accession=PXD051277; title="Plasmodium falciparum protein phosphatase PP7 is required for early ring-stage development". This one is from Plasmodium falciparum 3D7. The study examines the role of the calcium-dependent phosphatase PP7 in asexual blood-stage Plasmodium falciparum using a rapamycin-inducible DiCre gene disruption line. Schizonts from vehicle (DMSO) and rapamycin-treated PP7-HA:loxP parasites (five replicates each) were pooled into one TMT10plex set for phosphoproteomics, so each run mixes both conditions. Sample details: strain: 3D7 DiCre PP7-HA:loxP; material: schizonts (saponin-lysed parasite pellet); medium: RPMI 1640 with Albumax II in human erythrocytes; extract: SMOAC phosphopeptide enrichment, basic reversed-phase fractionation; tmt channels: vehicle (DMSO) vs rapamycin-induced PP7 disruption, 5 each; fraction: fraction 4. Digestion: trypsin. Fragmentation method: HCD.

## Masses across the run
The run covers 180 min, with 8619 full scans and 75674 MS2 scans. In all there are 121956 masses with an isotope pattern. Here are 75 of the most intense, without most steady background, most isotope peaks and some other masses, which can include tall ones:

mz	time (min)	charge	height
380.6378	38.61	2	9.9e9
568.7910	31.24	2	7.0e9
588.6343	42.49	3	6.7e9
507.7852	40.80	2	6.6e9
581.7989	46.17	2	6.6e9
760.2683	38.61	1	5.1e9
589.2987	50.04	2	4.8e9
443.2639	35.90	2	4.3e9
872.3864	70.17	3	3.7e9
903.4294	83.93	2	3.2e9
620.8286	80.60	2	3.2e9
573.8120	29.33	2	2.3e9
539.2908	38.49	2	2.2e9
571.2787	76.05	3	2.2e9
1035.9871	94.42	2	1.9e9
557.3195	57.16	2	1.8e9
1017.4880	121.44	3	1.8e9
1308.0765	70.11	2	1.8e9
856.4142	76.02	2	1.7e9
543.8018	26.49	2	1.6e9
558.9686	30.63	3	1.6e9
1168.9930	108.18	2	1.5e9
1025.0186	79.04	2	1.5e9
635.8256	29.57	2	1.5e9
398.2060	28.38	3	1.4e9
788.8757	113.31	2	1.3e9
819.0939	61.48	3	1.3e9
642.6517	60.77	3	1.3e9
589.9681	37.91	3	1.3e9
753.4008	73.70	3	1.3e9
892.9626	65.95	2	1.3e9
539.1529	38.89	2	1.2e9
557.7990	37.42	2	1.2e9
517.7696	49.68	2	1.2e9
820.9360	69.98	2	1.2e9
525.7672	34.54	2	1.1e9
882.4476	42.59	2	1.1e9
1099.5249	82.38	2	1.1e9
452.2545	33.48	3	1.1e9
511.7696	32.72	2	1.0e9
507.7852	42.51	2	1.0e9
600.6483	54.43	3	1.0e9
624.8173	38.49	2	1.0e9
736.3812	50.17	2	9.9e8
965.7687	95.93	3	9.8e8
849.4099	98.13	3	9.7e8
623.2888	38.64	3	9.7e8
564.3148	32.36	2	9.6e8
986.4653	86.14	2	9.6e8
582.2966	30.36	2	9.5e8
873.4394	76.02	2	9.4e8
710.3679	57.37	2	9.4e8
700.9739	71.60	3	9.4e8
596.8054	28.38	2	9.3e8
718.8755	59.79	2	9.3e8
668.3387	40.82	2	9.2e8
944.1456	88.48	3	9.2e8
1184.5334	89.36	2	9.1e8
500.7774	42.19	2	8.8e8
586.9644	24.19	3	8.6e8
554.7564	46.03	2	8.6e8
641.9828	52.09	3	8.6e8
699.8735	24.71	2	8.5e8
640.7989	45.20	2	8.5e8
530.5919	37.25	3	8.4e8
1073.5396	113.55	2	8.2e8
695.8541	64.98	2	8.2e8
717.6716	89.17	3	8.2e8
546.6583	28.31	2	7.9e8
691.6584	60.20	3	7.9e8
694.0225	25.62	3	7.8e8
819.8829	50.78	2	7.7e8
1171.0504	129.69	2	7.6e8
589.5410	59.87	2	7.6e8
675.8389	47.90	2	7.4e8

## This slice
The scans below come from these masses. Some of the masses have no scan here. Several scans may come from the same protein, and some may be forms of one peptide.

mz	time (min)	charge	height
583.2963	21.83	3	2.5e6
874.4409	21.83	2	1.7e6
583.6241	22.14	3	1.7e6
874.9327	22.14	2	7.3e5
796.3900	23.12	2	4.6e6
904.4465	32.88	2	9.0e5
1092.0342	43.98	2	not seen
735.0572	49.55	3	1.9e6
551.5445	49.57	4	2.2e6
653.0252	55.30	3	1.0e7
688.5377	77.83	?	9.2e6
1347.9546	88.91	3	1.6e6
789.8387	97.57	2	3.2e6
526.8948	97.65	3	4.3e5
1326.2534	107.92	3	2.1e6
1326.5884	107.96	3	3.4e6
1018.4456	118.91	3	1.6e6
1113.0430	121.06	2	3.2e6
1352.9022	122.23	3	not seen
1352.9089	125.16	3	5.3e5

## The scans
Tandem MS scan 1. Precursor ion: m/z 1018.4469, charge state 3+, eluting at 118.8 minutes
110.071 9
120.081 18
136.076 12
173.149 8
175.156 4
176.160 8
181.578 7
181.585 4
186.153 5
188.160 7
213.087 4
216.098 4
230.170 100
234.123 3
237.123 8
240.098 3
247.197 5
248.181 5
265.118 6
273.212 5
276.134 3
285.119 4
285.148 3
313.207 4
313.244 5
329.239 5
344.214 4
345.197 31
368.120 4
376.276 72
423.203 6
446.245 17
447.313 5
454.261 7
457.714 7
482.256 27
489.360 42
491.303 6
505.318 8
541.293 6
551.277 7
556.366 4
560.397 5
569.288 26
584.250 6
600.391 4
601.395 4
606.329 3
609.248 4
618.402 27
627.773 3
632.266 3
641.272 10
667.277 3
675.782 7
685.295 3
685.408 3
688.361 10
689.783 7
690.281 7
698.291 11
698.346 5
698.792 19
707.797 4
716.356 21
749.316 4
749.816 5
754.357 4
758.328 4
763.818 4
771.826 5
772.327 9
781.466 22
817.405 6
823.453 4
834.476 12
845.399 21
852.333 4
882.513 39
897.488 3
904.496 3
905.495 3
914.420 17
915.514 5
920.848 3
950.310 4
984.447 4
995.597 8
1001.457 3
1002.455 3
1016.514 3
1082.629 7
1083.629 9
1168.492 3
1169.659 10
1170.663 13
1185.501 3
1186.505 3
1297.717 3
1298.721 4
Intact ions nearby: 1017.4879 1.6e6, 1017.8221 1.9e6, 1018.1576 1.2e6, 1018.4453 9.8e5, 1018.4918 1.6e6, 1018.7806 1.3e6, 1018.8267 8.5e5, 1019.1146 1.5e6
Peak labels: intact tag (230.17), y1 (376.28), y2 (489.36), y5 (882.51), b1 (345.20), y3 (618.40), b2 (482.26), b3 (569.29), y4 (781.47), b5 (845.40), b4 (716.36), immonium F (120.08), b6-H3PO4 (914.42), y8 isotope (1170.66), immonium Y (136.08), y8 (1169.66), a4 (688.36), immonium H (110.07), y7 isotope (1083.63), y6 (995.60), int(TY-CO) (237.12), a2 (454.26), b6-H3PO4++ (457.71), y7 (1082.63), b3-H2O (551.28), a5 (817.41), a3 (541.29), int(TY) (265.12), b5++ (423.20), b4-H2O (698.35), y9 isotope (1298.72), int(QS) (216.10), y3-H2O (600.39), b3++ (285.15), int(FQ) (276.13), b7-H3PO4 isotope (1002.46), b7-H3PO4 (1001.46), y9 (1297.72)
Putative peptide: [TMT6plex]-DHSFES[Phospho]SS[Phospho]DNNFQSSITYELK[TMT6plex] 0.80 / [TMT6plex]-DHSFES[Phospho]S[Phospho]SDNNFQSSITYELK[TMT6plex] 0.15 / [TMT6plex]-DHSFESS[Phospho]S[Phospho]DNNFQSSITYELK[TMT6plex] 0.05

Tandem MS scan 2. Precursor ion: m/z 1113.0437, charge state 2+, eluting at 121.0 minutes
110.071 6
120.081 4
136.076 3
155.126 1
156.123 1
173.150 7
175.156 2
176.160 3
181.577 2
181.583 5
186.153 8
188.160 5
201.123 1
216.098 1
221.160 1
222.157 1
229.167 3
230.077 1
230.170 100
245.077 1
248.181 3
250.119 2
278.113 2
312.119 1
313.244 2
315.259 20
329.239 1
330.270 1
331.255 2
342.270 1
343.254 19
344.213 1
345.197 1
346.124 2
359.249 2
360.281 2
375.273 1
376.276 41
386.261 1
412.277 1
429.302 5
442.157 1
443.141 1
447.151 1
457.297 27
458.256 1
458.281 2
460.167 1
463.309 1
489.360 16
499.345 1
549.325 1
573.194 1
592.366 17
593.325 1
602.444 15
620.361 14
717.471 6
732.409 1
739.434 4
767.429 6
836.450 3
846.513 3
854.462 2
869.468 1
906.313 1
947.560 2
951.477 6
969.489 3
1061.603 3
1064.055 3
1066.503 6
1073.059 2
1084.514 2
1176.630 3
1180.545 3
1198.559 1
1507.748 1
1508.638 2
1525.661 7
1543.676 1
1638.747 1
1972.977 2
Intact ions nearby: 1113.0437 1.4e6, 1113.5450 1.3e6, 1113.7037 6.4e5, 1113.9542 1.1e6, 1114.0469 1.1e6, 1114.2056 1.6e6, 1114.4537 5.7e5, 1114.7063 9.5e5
Peak labels: intact tag (230.17), y1 (376.28), b2 (457.30), a1 (315.26), b1 (343.25), a3 (592.37), y2 (489.36), y3 (602.44), b3 (620.36), b11-H3PO4 (1525.66), b6-H3PO4 (951.48), b7-H3PO4 (1066.50), y4 (717.47), b4 (767.43), a2 (429.30), a4 (739.43), immonium F (120.08), immonium Y (136.08), prec-H3PO4++ (1064.06), y7 (1061.60), y5 (846.51), b8-H3PO4 (1180.55), b5-H3PO4 (836.45), y8 (1176.63), int(NY-CO) (250.12), int(TED) (346.12), y6 (947.56), int(NY) (278.11), y1-NH3 (359.25), int(DNTE) (460.17), int(NT) (216.10), y11-H3PO4 (1507.75), int(DN) (230.08), b12-H3PO4 (1638.75), int(ED) (245.08)
Putative peptide: [TMT6plex]-INYFS[Phospho]DDNTEDIIK[TMT6plex] 0.95 / [TMT6plex]-INYFSDDNT[Phospho]EDIIK[TMT6plex] 0.05

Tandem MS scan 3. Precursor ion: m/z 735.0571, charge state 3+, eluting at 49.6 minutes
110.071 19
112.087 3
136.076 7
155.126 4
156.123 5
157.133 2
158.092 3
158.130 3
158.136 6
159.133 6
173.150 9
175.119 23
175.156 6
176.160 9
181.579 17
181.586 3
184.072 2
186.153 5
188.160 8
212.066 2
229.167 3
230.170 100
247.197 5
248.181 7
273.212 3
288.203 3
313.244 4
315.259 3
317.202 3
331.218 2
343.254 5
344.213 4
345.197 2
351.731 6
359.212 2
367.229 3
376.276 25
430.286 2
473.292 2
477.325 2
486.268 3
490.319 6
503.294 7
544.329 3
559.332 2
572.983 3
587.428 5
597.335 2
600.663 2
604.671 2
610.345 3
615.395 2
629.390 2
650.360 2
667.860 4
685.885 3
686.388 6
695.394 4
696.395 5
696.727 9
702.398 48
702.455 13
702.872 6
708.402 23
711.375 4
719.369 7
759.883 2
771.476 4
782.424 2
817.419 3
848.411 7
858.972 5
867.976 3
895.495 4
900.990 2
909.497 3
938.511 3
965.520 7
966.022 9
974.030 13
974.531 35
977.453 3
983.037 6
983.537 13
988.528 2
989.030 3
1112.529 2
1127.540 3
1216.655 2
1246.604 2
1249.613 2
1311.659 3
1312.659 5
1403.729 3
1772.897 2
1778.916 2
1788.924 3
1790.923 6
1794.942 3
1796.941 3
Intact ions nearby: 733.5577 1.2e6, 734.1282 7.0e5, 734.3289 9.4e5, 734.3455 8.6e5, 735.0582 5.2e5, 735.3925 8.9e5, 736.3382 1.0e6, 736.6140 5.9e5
Peak labels: intact tag (230.17), prec-H3PO4+++ (702.40), y1 (175.12), b2 (702.46), y6 (719.37), y4 (503.29), y7 (848.41), b2++ (351.73), b9-H3PO4++ (858.97), b1 (587.43), y9++ (667.86), b3-H3PO4 (771.48), y10-H3PO4 (1403.73), y1-NH3 (158.09), y2 (288.20), y8 (977.45), b10-H3PO4++ (909.50), y4-NH3 (486.27), immonium R-NH3 (112.09), b5-H3PO4++ (629.39), y11-H3PO4++ (759.88)
Putative peptide: [TMT6plex]-K[TMT6plex]DS[Phospho]K[TMT6plex]EESENTLR 0.99

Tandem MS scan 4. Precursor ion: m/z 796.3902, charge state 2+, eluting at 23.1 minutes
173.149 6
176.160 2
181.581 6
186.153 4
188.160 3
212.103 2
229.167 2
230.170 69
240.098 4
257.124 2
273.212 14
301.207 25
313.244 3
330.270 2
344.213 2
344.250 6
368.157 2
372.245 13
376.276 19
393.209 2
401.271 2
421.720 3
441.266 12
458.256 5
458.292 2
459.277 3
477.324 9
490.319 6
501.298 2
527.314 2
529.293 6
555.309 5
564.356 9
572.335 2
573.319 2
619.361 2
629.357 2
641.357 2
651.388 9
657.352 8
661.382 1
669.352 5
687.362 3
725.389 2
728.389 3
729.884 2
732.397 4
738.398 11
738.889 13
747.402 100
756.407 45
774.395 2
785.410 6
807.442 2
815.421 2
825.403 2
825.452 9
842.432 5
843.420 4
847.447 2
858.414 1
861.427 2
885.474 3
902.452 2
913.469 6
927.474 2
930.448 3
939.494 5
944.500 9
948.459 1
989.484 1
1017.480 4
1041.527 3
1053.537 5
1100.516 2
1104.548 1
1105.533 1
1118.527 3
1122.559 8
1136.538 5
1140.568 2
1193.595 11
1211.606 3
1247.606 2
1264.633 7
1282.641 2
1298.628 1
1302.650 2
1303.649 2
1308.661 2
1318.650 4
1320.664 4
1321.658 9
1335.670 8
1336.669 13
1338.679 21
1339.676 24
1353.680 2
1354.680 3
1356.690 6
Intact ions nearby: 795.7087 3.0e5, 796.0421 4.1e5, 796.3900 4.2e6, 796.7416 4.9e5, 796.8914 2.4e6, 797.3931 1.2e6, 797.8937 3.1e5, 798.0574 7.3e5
Peak labels: prec-H3PO4++ (747.40), intact tag (230.17), b1 (301.21), y1 (376.28), a1 (273.21), b2 (372.25), b3-H3PO4 (441.27), y10-H3PO4 (1193.60), y3 (564.36), y6 (825.45), y4 (651.39), y2 (477.32), y9-H3PO4 (1122.56), a2 (344.25), y7 (939.49), b4-H3PO4 (555.31), b5-H3PO4 (669.35), y8 (1053.54), b9-H3PO4 (1017.48), b7-H3PO4 (843.42), b8-H3PO4 (930.45), b10-H3PO4 (1118.53), y6-H2O (807.44)
Putative peptide: [TMT6plex]-AAS[Phospho]NNSSSSTK[TMT6plex] 0.80 / [TMT6plex]-AASNNSS[Phospho]SSTK[TMT6plex] 0.15

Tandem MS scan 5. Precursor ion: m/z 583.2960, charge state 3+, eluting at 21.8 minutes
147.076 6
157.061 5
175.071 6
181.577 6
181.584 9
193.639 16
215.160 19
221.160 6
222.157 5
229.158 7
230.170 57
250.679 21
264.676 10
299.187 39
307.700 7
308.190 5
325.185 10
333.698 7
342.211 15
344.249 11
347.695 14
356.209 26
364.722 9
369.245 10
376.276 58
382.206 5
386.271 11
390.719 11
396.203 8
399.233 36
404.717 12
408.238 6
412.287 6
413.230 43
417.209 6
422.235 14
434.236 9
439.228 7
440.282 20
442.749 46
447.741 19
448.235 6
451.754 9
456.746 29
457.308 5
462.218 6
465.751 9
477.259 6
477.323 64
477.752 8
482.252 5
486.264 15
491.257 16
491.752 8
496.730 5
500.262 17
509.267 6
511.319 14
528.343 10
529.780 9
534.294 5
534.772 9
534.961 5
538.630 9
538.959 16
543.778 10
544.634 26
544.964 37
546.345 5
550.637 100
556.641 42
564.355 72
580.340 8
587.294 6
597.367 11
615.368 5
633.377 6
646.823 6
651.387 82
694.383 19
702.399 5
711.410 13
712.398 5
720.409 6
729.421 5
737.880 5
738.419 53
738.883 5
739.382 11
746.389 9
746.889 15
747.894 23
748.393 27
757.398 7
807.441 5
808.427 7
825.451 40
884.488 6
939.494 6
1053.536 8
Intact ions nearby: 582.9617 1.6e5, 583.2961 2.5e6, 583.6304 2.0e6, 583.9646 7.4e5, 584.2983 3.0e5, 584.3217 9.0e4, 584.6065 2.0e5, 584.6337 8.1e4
Peak labels: prec-H3PO4+++ (550.64), y4 (651.39), y3 (564.36), y2 (477.32), y1 (376.28), intact tag (230.17), y5 (738.42), y6++ (413.23), y6 (825.45), b4-H3PO4++ (299.19), b7-H3PO4++ (456.75), b5-H3PO4++ (356.21), b2-NH3 (440.28), b8-H3PO4++ (500.26), b1++ (193.64), b3-NH3 (511.32), b5-H3PO4 (711.41), y6-NH3++ (404.72), b1 (386.27), b4-H3PO4 (597.37), b3 (528.34), b9-H3PO4++ (543.78), b3++ (264.68), y8 (1053.54), y6-NH3 (808.43), b2++ (229.16), y4-H2O (633.38), y5-H2O (720.41), int(SS-CO) (147.08), b6++ (462.22), int(SS) (175.07), b10-H3PO4++ (587.29), y7 (939.49), y6-H2O (807.44), b2 (457.31), int(SS-H2O) (157.06), y3-H2O (546.35), b7-H2O++ (496.73)
Putative peptide: [TMT6plex]-RAAS[Phospho]NNSSSSTK[TMT6plex] 0.98

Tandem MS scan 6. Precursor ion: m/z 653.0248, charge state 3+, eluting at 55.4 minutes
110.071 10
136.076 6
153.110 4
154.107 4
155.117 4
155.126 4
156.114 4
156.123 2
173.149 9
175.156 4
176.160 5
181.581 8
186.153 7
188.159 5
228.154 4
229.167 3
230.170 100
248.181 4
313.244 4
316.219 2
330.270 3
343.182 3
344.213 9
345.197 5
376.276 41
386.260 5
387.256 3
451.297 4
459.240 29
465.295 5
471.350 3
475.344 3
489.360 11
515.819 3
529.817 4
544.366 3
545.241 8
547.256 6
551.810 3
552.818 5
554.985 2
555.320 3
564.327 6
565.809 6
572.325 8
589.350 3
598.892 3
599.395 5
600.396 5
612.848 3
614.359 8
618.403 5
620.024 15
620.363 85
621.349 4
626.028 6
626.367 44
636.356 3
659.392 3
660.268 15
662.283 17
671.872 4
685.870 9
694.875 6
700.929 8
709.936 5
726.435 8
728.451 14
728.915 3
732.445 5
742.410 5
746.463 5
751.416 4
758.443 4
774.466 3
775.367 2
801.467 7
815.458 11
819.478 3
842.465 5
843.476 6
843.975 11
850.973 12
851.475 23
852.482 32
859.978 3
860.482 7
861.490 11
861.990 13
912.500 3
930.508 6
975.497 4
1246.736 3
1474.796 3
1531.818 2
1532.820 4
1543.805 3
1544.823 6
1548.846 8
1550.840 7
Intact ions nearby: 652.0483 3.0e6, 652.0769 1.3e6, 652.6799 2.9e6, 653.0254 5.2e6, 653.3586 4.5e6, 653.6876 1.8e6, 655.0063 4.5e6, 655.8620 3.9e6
Peak labels: intact tag (230.17), prec-H3PO4+++ (620.36), y1 (376.28), b2 (459.24), y2 (489.36), b1 (344.21), b8-H3PO4++ (685.87), b3 (572.33), y8-H3PO4++ (700.93), y5-H3PO4 (801.47), y6-H3PO4 (930.51), b6-H3PO4++ (564.33), y3-H2O (600.40), y4 (732.45), b9-H3PO4++ (742.41), y3 (618.40), b4++ (465.30), b7-H3PO4++ (621.35), y9-H3PO4++ (758.44), b5++ (529.82), y2-H2O (471.35), a1 (316.22)
Putative peptide: [TMT6plex]-NDLK[TMT6plex]ES[Phospho]NEIK[TMT6plex] 0.99

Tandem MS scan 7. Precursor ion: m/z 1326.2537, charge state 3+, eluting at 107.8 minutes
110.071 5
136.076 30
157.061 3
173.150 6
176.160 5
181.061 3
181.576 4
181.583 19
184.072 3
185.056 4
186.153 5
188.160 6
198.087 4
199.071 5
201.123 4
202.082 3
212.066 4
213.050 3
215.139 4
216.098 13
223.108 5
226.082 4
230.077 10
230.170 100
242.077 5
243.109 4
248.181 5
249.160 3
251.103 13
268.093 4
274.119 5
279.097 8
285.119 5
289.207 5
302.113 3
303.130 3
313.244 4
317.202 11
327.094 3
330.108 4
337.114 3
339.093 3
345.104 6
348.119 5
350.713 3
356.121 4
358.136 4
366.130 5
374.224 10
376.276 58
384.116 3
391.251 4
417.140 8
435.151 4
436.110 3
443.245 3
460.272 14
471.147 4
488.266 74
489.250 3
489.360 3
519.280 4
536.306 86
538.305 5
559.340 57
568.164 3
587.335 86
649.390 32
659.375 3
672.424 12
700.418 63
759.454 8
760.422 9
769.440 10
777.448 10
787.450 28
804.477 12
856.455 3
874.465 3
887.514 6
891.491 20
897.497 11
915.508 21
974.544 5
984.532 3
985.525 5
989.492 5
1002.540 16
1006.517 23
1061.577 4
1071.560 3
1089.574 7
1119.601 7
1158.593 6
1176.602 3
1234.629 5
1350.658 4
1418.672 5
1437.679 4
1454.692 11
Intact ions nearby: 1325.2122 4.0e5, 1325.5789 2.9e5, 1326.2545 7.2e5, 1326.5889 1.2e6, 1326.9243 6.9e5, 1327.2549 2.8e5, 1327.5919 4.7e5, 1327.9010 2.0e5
Peak labels: intact tag (230.17), b4 (587.34), y2 (536.31), b3 (488.27), b5 (700.42), y1 (376.28), a4 (559.34), y3 (649.39), immonium Y (136.08), b6 (787.45), y6 (1006.52), b7 (915.51), y5 (891.49), b8 (1002.54), a3 (460.27), int(SQ) (216.10), int(SY) (251.10), a5 (672.42), b12 (1454.69), b1 (317.20), b7-H2O (897.50), y4 (777.45), int(ND) (230.08), b6-H2O (769.44), b2 (374.22), y4-NH3 (760.42), int(YD) (279.10), a6 (759.45), y7 (1119.60), b9 (1089.57), int(DND) (345.10), a7 (887.51), b10-H2O (1158.59), int(SYD) (366.13), a1 (289.21), a8 (974.54), y6-NH3 (989.49), y8 (1234.63), int(SQS-H2O) (285.12), int(SY-CO) (223.11), int(SYD-H2O) (348.12), int(LS) (201.12), b12-NH3 (1437.68), y2-NH3 (519.28), a9 (1061.58), int(DNQ) (358.14), int(NQ) (243.11), int(SQ-H2O) (198.09), int(IT) (215.14), int(ND-CO) (202.08), b8-H2O (984.53), int(SQS) (303.13), y5-NH3 (874.47), b9-H2O (1071.56), b10 (1176.60)
Putative peptide: [TMT6plex]-SGNVLSQSSSYDYITNS[Phospho]DGNDNDDIDNQIC[Carbamidomethyl]K[TMT6plex] 0.35 / [TMT6plex]-SGNVLSQSSSYDY[Phospho]ITNSDGNDNDDIDNQIC[Carbamidomethyl]K[TMT6plex] 0.35 / [TMT6plex]-SGNVLSQSSSYDYIT[Phospho]NSDGNDNDDIDNQIC[Carbamidomethyl]K[TMT6plex] 0.25

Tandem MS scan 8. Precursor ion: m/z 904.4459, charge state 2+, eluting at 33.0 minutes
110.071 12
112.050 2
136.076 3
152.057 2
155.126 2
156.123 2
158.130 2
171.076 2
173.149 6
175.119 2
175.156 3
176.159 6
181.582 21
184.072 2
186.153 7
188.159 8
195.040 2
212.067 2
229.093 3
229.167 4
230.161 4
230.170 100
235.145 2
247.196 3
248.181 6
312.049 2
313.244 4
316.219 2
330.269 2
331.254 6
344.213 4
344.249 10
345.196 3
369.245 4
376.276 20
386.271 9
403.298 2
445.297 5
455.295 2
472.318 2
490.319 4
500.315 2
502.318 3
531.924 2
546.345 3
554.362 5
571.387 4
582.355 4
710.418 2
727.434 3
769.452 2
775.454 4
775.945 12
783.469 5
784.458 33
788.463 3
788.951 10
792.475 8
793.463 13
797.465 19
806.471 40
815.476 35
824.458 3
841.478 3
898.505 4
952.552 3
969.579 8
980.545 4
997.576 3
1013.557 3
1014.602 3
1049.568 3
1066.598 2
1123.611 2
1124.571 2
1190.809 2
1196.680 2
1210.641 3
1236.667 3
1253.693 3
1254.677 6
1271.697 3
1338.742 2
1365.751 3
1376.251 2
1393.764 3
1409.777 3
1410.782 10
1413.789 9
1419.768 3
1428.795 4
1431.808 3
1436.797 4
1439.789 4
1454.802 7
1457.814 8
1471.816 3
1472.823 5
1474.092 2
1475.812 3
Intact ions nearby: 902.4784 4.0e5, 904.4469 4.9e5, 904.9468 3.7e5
Peak labels: intact tag (230.17), y1 (376.28), b1 (386.27), a7 (969.58), y2-H3PO4 (445.30), b3-NH3 (582.36), b6 (898.51), a3 (571.39), b7-NH3 (980.55), b5 (841.48), b5-NH3 (824.46), y3-H3PO4 (546.35), b4 (727.43), b7 (997.58), b2 (500.32), b4-NH3 (710.42), b8-H3PO4 (1066.60), a2 (472.32)
Putative peptide: [TMT6plex]-RNVQNGVS[Phospho]TS[Phospho]K[TMT6plex] 0.75 / [TMT6plex]-RNVQNGVS[Phospho]T[Phospho]SK[TMT6plex] 0.15

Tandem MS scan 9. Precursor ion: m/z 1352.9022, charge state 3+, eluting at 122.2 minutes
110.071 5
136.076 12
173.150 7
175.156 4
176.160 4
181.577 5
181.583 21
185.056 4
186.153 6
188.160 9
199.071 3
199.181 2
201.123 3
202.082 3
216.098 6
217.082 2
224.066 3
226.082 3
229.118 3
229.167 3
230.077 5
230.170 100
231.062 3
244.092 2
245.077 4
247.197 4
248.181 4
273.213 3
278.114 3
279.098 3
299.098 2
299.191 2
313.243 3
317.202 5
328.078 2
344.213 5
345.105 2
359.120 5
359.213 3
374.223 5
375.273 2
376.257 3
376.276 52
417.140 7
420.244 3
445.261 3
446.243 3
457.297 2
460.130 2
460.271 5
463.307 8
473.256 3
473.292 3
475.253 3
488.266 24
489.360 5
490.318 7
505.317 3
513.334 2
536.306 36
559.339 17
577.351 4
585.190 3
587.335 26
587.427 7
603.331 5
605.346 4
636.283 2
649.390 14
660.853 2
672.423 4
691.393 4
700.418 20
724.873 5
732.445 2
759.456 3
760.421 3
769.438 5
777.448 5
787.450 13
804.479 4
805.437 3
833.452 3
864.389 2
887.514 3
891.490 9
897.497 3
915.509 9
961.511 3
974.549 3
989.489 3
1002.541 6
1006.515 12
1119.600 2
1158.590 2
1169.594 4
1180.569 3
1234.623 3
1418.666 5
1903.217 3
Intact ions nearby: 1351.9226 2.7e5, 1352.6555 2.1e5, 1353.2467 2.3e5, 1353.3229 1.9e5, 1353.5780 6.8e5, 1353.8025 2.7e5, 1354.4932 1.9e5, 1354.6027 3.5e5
Peak labels: intact tag (230.17), y1 (376.28), y2 (536.31), b4 (587.34), b3 (488.27), b5 (700.42), a4 (559.34), y3 (649.39), b6 (787.45), immonium Y (136.08), y6 (1006.52), b7 (915.51), y5 (891.49), int(SQ) (216.10), b8 (1002.54), int(ND) (230.08), y4 (777.45), a3 (460.27), b6-H2O (769.44), b1 (317.20), b2 (374.22), a5 (672.42), y6-NH3 (989.49), int(ND-CO) (202.08), int(DI) (229.12), a7 (887.51), int(DD) (231.06), a8 (974.55), int(LS) (201.12), int(YD) (279.10), b7-H2O (897.50), a6 (759.46), y4-NH3 (760.42), y8 (1234.62), y7 (1119.60), b10-H3PO4 (1158.59), int(DND) (345.11), int(DNDD) (460.13)
Putative peptide: [TMT6plex]-SGNVLSQSS[Phospho]SYDYITNS[Phospho]DGNDNDDIDNQIC[Carbamidomethyl]K[TMT6plex] 0.15 / [TMT6plex]-SGNVLSQSSS[Phospho]YDYITNS[Phospho]DGNDNDDIDNQIC[Carbamidomethyl]K[TMT6plex] 0.10 / [TMT6plex]-SGNVLSQSS[Phospho]SYDYIT[Phospho]NSDGNDNDDIDNQIC[Carbamidomethyl]K[TMT6plex] 0.10 / [TMT6plex]-SGNVLSQSS[Phospho]SYDY[Phospho]ITNSDGNDNDDIDNQIC[Carbamidomethyl]K[TMT6plex] 0.05 / something unlisted 0.60

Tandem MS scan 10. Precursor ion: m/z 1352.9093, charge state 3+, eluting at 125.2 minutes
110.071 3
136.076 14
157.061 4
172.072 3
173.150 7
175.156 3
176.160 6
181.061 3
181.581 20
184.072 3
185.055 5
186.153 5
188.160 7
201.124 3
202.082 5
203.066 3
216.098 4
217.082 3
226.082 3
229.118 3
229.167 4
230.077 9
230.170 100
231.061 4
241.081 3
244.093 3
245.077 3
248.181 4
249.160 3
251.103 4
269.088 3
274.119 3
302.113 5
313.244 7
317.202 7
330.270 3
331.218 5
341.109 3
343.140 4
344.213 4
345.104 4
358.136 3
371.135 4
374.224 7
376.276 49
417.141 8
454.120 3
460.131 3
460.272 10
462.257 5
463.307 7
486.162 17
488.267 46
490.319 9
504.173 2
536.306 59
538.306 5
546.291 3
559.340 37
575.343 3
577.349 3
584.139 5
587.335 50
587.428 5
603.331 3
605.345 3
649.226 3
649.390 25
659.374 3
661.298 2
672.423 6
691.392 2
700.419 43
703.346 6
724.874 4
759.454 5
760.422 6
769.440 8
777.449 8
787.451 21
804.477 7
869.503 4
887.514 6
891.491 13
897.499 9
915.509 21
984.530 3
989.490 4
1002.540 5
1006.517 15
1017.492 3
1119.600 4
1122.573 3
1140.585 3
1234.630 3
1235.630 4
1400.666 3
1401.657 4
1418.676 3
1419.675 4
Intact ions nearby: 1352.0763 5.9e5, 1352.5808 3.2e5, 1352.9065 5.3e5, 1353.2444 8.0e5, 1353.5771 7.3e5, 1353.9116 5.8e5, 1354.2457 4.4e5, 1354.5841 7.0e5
Peak labels: intact tag (230.17), y2 (536.31), b4 (587.34), y1 (376.28), b3 (488.27), b5 (700.42), a4 (559.34), y3 (649.39), b6 (787.45), b7 (915.51), y6 (1006.52), immonium Y (136.08), y5 (891.49), a3 (460.27), b7-H2O (897.50), int(ND) (230.08), y4 (777.45), b6-H2O (769.44), b2 (374.22), b1 (317.20), a5 (672.42), a7 (887.51), y4-NH3 (760.42), int(ND-CO) (202.08), b8 (1002.54), a6 (759.45), int(DND) (345.10), y7 (1119.60), int(SY) (251.10), int(SQ) (216.10), y8 isotope (1235.63), int(DD) (231.06), y6-NH3 (989.49), y8 (1234.63), b8-H2O (984.53), int(DD-CO) (203.07), int(DI) (229.12), int(DNDD) (460.13), int(GN) (172.07), int(DNQ) (358.14), int(LS) (201.12)
Putative peptide: [TMT6plex]-SGNVLSQSS[Phospho]SYDYITNS[Phospho]DGNDNDDIDNQIC[Carbamidomethyl]K[TMT6plex] 0.15 / [TMT6plex]-SGNVLSQSS[Phospho]S[Phospho]YDYITNSDGNDNDDIDNQIC[Carbamidomethyl]K[TMT6plex] 0.10 / [TMT6plex]-SGNVLSQSSS[Phospho]YDYITNS[Phospho]DGNDNDDIDNQIC[Carbamidomethyl]K[TMT6plex] 0.10 / [TMT6plex]-SGNVLSQSS[Phospho]SYDYIT[Phospho]NSDGNDNDDIDNQIC[Carbamidomethyl]K[TMT6plex] 0.10 / something unlisted 0.55

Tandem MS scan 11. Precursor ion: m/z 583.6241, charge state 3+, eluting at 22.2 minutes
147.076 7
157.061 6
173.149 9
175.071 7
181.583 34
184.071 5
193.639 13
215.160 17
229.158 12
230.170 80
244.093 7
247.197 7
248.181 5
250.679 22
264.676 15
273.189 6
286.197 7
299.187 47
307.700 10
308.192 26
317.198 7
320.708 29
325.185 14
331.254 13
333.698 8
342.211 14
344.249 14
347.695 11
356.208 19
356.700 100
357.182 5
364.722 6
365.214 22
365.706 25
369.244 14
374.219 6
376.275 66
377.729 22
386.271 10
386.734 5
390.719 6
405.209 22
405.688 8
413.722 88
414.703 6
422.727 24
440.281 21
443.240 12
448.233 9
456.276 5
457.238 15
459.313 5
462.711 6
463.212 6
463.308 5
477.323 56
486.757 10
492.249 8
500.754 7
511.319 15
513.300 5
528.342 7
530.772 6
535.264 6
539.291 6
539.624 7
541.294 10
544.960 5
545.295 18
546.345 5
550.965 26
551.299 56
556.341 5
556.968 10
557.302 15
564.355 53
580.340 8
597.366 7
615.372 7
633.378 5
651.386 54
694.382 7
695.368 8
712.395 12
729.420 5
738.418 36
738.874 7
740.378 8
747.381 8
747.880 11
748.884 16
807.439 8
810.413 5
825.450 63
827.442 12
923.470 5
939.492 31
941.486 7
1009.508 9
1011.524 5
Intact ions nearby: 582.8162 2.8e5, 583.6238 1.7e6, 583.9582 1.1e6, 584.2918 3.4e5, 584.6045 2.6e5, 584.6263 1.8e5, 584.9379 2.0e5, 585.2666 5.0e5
Relative to scan 5, the neutral mass is about 0.98 Da heavier. The peaks in common include scan 5's b2++, b3, b3++, y1, y2, y3, y4 and y5.
Peak labels: b5-NH3++ (356.70), b6-H2O++ (413.72), intact tag (230.17), y1 (376.28), y2 (477.32), y4 (651.39), y3 (564.36), b4-H2O++ (299.19), y5 (738.42), b4++ (308.19), prec-H3PO4+++ (550.97), b6++ (422.73), b5++ (365.21), b2-NH3 (440.28), b5-H2O++ (356.21), b7-H3PO4++ (457.24), b3++ (264.68), b3-NH3 (511.32), b1++ (193.64), b2++ (229.16), b5-NH3 (712.40), b1 (386.27), y6-H3PO4 (807.44), int(SS) (175.07), b3 (528.34), b8-H3PO4++ (500.75), int(SS-CO) (147.08), b4-H2O (597.37), b4 (615.37), int(SS-H2O) (157.06), b5 (729.42), y3-H2O (546.35), y4-H2O (633.38), y2-H2O (459.31)
Putative peptide: [TMT6plex]-RAASNN[Deamidated]S[Phospho]SSSTK[TMT6plex] 0.85 / [TMT6plex]-RAASN[Deamidated]NS[Phospho]SSSTK[TMT6plex] 0.05

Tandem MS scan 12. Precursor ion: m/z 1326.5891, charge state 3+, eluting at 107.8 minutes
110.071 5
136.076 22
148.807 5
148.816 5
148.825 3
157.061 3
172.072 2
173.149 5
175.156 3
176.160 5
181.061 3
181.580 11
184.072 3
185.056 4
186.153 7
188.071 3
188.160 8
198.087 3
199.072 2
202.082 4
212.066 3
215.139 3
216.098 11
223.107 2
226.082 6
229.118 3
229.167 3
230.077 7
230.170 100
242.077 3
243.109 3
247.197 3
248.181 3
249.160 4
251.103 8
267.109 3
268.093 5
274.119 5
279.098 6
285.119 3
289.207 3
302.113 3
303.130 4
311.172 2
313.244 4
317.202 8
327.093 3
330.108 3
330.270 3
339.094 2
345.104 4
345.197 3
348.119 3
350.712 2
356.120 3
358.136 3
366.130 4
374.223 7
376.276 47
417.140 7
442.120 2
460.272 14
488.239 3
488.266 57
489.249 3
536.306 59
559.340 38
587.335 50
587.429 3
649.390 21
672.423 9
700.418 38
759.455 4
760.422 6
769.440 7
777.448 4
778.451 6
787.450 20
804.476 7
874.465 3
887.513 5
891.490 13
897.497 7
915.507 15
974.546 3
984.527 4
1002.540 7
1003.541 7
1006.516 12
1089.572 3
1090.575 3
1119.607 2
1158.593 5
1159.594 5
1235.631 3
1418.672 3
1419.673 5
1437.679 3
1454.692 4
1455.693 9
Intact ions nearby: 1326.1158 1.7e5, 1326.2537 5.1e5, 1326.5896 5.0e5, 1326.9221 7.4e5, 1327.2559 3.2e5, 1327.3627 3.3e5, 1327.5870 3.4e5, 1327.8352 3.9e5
Peak labels: intact tag (230.17), y2 (536.31), b3 (488.27), b4 (587.34), y1 (376.28), b5 (700.42), a4 (559.34), immonium Y (136.08), y3 (649.39), b6 (787.45), b7 (915.51), a3 (460.27), y5 (891.49), y6 (1006.52), int(SQ) (216.10), a5 (672.42), b12 isotope (1455.69), b1 (317.20), int(SY) (251.10), b6-H2O (769.44), int(ND) (230.08), b2 (374.22), b7-H2O (897.50), b8 isotope (1003.54), b8 (1002.54), int(YD) (279.10), y4-NH3 (760.42), y4 isotope (778.45), a7 (887.51), b10-H2O isotope (1159.59), b10-H2O (1158.59), int(ND-CO) (202.08), int(DND) (345.10), b12 (1454.69), a6 (759.46), y4 (777.45), b8-H2O (984.53), int(SQS) (303.13), int(SYD) (366.13), int(NQ) (243.11), int(SQS-H2O) (285.12), b12-NH3 (1437.68), a1 (289.21), int(DI) (229.12), int(SQ-H2O) (198.09), int(IT) (215.14), int(SYD-H2O) (348.12), a8 (974.55), y5-NH3 (874.47), b9 isotope (1090.58), int(DNQ) (358.14), b9 (1089.57), y7 (1119.61), int(SY-CO) (223.11), int(GN) (172.07)
Putative peptide: [TMT6plex]-SGNVLSQSSSYDYITNS[Phospho]DGNDNDDIDNQIC[Carbamidomethyl]K[TMT6plex] isolated at M+1 0.40 / [TMT6plex]-SGNVLSQSSSYDY[Phospho]ITNSDGNDNDDIDNQIC[Carbamidomethyl]K[TMT6plex] isolated at M+1 0.30 / [TMT6plex]-SGNVLSQSSSYDYIT[Phospho]NSDGNDNDDIDNQIC[Carbamidomethyl]K[TMT6plex] isolated at M+1 0.25

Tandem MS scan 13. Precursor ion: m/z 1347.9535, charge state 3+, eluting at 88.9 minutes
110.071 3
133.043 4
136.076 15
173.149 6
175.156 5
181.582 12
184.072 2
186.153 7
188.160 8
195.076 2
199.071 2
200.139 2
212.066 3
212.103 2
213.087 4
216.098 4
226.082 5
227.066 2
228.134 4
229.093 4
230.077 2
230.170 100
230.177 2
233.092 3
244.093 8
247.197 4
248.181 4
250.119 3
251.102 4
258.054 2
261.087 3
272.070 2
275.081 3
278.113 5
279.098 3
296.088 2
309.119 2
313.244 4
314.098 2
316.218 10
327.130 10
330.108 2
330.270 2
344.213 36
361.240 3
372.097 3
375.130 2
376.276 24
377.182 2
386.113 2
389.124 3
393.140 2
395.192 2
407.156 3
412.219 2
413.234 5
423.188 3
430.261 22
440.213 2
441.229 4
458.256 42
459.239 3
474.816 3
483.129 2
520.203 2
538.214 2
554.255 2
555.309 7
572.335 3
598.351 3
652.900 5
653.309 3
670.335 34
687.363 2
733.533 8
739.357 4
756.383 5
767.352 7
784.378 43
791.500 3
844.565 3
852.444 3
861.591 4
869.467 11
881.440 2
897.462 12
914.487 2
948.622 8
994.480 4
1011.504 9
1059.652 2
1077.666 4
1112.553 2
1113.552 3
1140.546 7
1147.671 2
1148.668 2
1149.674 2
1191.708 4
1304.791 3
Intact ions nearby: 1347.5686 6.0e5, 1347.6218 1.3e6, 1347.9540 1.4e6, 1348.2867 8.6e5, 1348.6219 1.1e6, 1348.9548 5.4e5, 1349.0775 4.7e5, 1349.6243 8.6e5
Peak labels: intact tag (230.17), b1 (344.21), y1 (376.28), a1 (316.22), y2 (733.53), y7++ (652.90), y5 (1077.67), y7 (1304.79), y3-H2O (844.57), y5-H2O (1059.65)
Putative peptide: [TMT6plex]-NMNNNM[Oxidation]PFS[Phospho]S[Phospho]PFFT[Phospho]S[Phospho]K[TMT6plex]VNISQEK[TMT6plex]K[TMT6plex] 0.40 / [TMT6plex]-NM[Oxidation]NNNMPFS[Phospho]S[Phospho]PFFT[Phospho]S[Phospho]K[TMT6plex]VNISQEK[TMT6plex]K[TMT6plex] 0.10 / something unlisted 0.50

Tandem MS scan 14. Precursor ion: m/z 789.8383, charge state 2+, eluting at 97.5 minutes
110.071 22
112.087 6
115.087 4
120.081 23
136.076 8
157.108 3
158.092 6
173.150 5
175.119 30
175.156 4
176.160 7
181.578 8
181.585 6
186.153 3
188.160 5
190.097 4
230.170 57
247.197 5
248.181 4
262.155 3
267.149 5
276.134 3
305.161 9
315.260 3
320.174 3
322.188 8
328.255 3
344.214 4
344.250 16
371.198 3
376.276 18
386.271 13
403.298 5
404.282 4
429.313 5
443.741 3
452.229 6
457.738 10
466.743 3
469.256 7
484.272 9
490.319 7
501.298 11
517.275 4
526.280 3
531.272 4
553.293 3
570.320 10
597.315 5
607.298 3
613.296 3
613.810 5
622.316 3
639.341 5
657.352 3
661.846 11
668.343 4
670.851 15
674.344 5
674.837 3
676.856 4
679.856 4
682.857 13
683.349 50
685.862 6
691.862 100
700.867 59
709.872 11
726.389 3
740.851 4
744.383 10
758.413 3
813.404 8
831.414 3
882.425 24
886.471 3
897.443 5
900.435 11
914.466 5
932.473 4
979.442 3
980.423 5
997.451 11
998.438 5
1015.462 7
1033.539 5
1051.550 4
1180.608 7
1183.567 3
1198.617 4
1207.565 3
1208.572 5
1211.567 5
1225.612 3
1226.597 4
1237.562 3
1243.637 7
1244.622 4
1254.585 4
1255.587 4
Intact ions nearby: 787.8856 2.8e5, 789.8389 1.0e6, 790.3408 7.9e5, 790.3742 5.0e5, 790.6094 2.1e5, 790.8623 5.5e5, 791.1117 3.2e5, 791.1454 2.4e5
Peak labels: intact tag (230.17), y1 (175.12), immonium F (120.08), b1 (386.27), b2 (501.30), y5 (744.38), b3-H3PO4 (570.32), b2-NH3 (484.27), y2-NH3 (305.16), y2 (322.19), y6-H3PO4 (813.40), y3 (469.26), y3-NH3 (452.23), y1-NH3 (158.09), immonium R-NH3 (112.09), y4 (597.32), prec-H3PO4++ (740.85), y1-H2O (157.11)
Putative peptide: [TMT6plex]-RDS[Phospho]S[Phospho]FQFFR 0.99

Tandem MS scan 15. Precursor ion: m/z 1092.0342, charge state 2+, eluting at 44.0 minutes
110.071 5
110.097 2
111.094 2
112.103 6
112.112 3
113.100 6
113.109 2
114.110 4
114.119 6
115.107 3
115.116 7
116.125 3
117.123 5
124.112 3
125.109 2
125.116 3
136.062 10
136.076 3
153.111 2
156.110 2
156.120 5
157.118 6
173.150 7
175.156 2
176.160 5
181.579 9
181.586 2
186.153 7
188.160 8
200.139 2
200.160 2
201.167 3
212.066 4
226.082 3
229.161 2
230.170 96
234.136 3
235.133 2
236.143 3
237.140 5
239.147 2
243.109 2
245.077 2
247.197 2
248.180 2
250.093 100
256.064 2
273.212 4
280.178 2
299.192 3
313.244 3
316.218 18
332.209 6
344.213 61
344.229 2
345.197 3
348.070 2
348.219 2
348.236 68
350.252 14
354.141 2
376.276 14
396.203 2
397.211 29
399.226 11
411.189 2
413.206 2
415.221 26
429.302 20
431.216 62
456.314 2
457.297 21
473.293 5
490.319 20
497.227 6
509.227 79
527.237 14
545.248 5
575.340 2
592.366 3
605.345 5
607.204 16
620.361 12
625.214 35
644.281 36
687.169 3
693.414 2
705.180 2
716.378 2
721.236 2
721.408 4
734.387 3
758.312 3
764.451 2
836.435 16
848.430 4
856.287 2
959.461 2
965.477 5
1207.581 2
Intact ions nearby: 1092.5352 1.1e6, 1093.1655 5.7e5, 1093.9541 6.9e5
Peak labels: intact tag (230.17), b1 (344.21), b2 (457.30), y2 (490.32), a2 (429.30), a1 (316.22), b5 (836.44), y1 (376.28), b3 (620.36), y3 (605.35), y2-NH3 (473.29), b6 (965.48), y5 (848.43), b4 (721.41), y4 (734.39), a3 (592.37), immonium Y (136.08), y6-NH3 (959.46), b8 (1207.58), y4-H2O (716.38), a4 (693.41)
Putative peptide: [TMT6plex]-NIYTDEQNQNEDNK[TMT6plex] 0.99

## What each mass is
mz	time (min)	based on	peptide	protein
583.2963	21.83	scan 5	[TMT6plex]-RAAS[Phospho]NNSSSSTK[TMT6plex]	Trafficking protein particle complex subunit 8, putative (Q8I451)
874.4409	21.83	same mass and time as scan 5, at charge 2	[TMT6plex]-RAAS[Phospho]NNSSSSTK[TMT6plex]	Trafficking protein particle complex subunit 8, putative (Q8I451)
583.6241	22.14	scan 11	[TMT6plex]-RAASNN[Deamidated]S[Phospho]SSSTK[TMT6plex]	Trafficking protein particle complex subunit 8, putative (Q8I451)
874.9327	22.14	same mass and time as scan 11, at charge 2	[TMT6plex]-RAASNN[Deamidated]S[Phospho]SSSTK[TMT6plex]	Trafficking protein particle complex subunit 8, putative (Q8I451)
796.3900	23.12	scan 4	[TMT6plex]-AAS[Phospho]NNSSSSTK[TMT6plex] (site uncertain)	Trafficking protein particle complex subunit 8, putative (Q8I451)
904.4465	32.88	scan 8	[TMT6plex]-RNVQNGVS[Phospho]TS[Phospho]K[TMT6plex] (site uncertain)	TBC domain-containing protein, putative (A0A144A0A3)
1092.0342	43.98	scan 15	[TMT6plex]-NIYTDEQNQNEDNK[TMT6plex]	Trafficking protein particle complex subunit 8, putative (Q8I451)
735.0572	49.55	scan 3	[TMT6plex]-K[TMT6plex]DS[Phospho]K[TMT6plex]EESENTLR	Trafficking protein particle complex subunit 8, putative (Q8I451)
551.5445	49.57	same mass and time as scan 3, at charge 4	[TMT6plex]-K[TMT6plex]DS[Phospho]K[TMT6plex]EESENTLR	Trafficking protein particle complex subunit 8, putative (Q8I451)
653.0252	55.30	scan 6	[TMT6plex]-NDLK[TMT6plex]ES[Phospho]NEIK[TMT6plex]	TBC domain-containing protein, putative (A0A144A0A3)
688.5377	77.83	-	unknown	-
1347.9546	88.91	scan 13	[TMT6plex]-NMNNNM[Oxidation]PFS[Phospho]S[Phospho]PFFT[Phospho]S[Phospho]K[TMT6plex]VNISQEK[TMT6plex]K[TMT6plex] (only a guess)	TBC domain-containing protein, putative (A0A144A0A3), if the peptide is right
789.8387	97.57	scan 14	[TMT6plex]-RDS[Phospho]S[Phospho]FQFFR	Trafficking protein particle complex subunit 8, putative (Q8I451)
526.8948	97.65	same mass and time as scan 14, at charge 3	[TMT6plex]-RDS[Phospho]S[Phospho]FQFFR	Trafficking protein particle complex subunit 8, putative (Q8I451)
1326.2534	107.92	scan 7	[TMT6plex]-SGNVLSQSSSYDYITNS[Phospho]DGNDNDDIDNQIC[Carbamidomethyl]K[TMT6plex] (site uncertain)	Trafficking protein particle complex subunit 8, putative (Q8I451)
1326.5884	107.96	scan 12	[TMT6plex]-SGNVLSQSSSYDYITNS[Phospho]DGNDNDDIDNQIC[Carbamidomethyl]K[TMT6plex] isolated at M+1 (site uncertain)	Trafficking protein particle complex subunit 8, putative (Q8I451)
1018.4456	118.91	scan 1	[TMT6plex]-DHSFES[Phospho]SS[Phospho]DNNFQSSITYELK[TMT6plex] (site uncertain)	Trafficking protein particle complex subunit 8, putative (Q8I451)
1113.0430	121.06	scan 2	[TMT6plex]-INYFS[Phospho]DDNTEDIIK[TMT6plex] (site uncertain)	Trafficking protein particle complex subunit 8, putative (Q8I451)
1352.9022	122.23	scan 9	[TMT6plex]-SGNVLSQSS[Phospho]SYDYITNS[Phospho]DGNDNDDIDNQIC[Carbamidomethyl]K[TMT6plex] (only a guess)	Trafficking protein particle complex subunit 8, putative (Q8I451), if the peptide is right
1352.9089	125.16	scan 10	[TMT6plex]-SGNVLSQSS[Phospho]SYDYITNS[Phospho]DGNDNDDIDNQIC[Carbamidomethyl]K[TMT6plex] (only a guess)	Trafficking protein particle complex subunit 8, putative (Q8I451), if the peptide is right

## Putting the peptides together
- Scans 1, 2, 3, 4, 5, 7, 11, 12, 14 and 15: 8 peptides of Trafficking protein particle complex subunit 8, putative (PF3D7_0505100, Q8I451). These scans cover residues 213-243, 408-428, 810-830, 1383-1396, 1542-1553 and 2432-2445 of its 2754 residues. Scans 9 and 10 may belong here too.
- Scans 6 and 8: 2 peptides of TBC domain-containing protein, putative (PF3D7_1230000, A0A144A0A3). These scans cover residues 688-698 and 827-836 of its 2001 residues. Scan 13 may belong here too.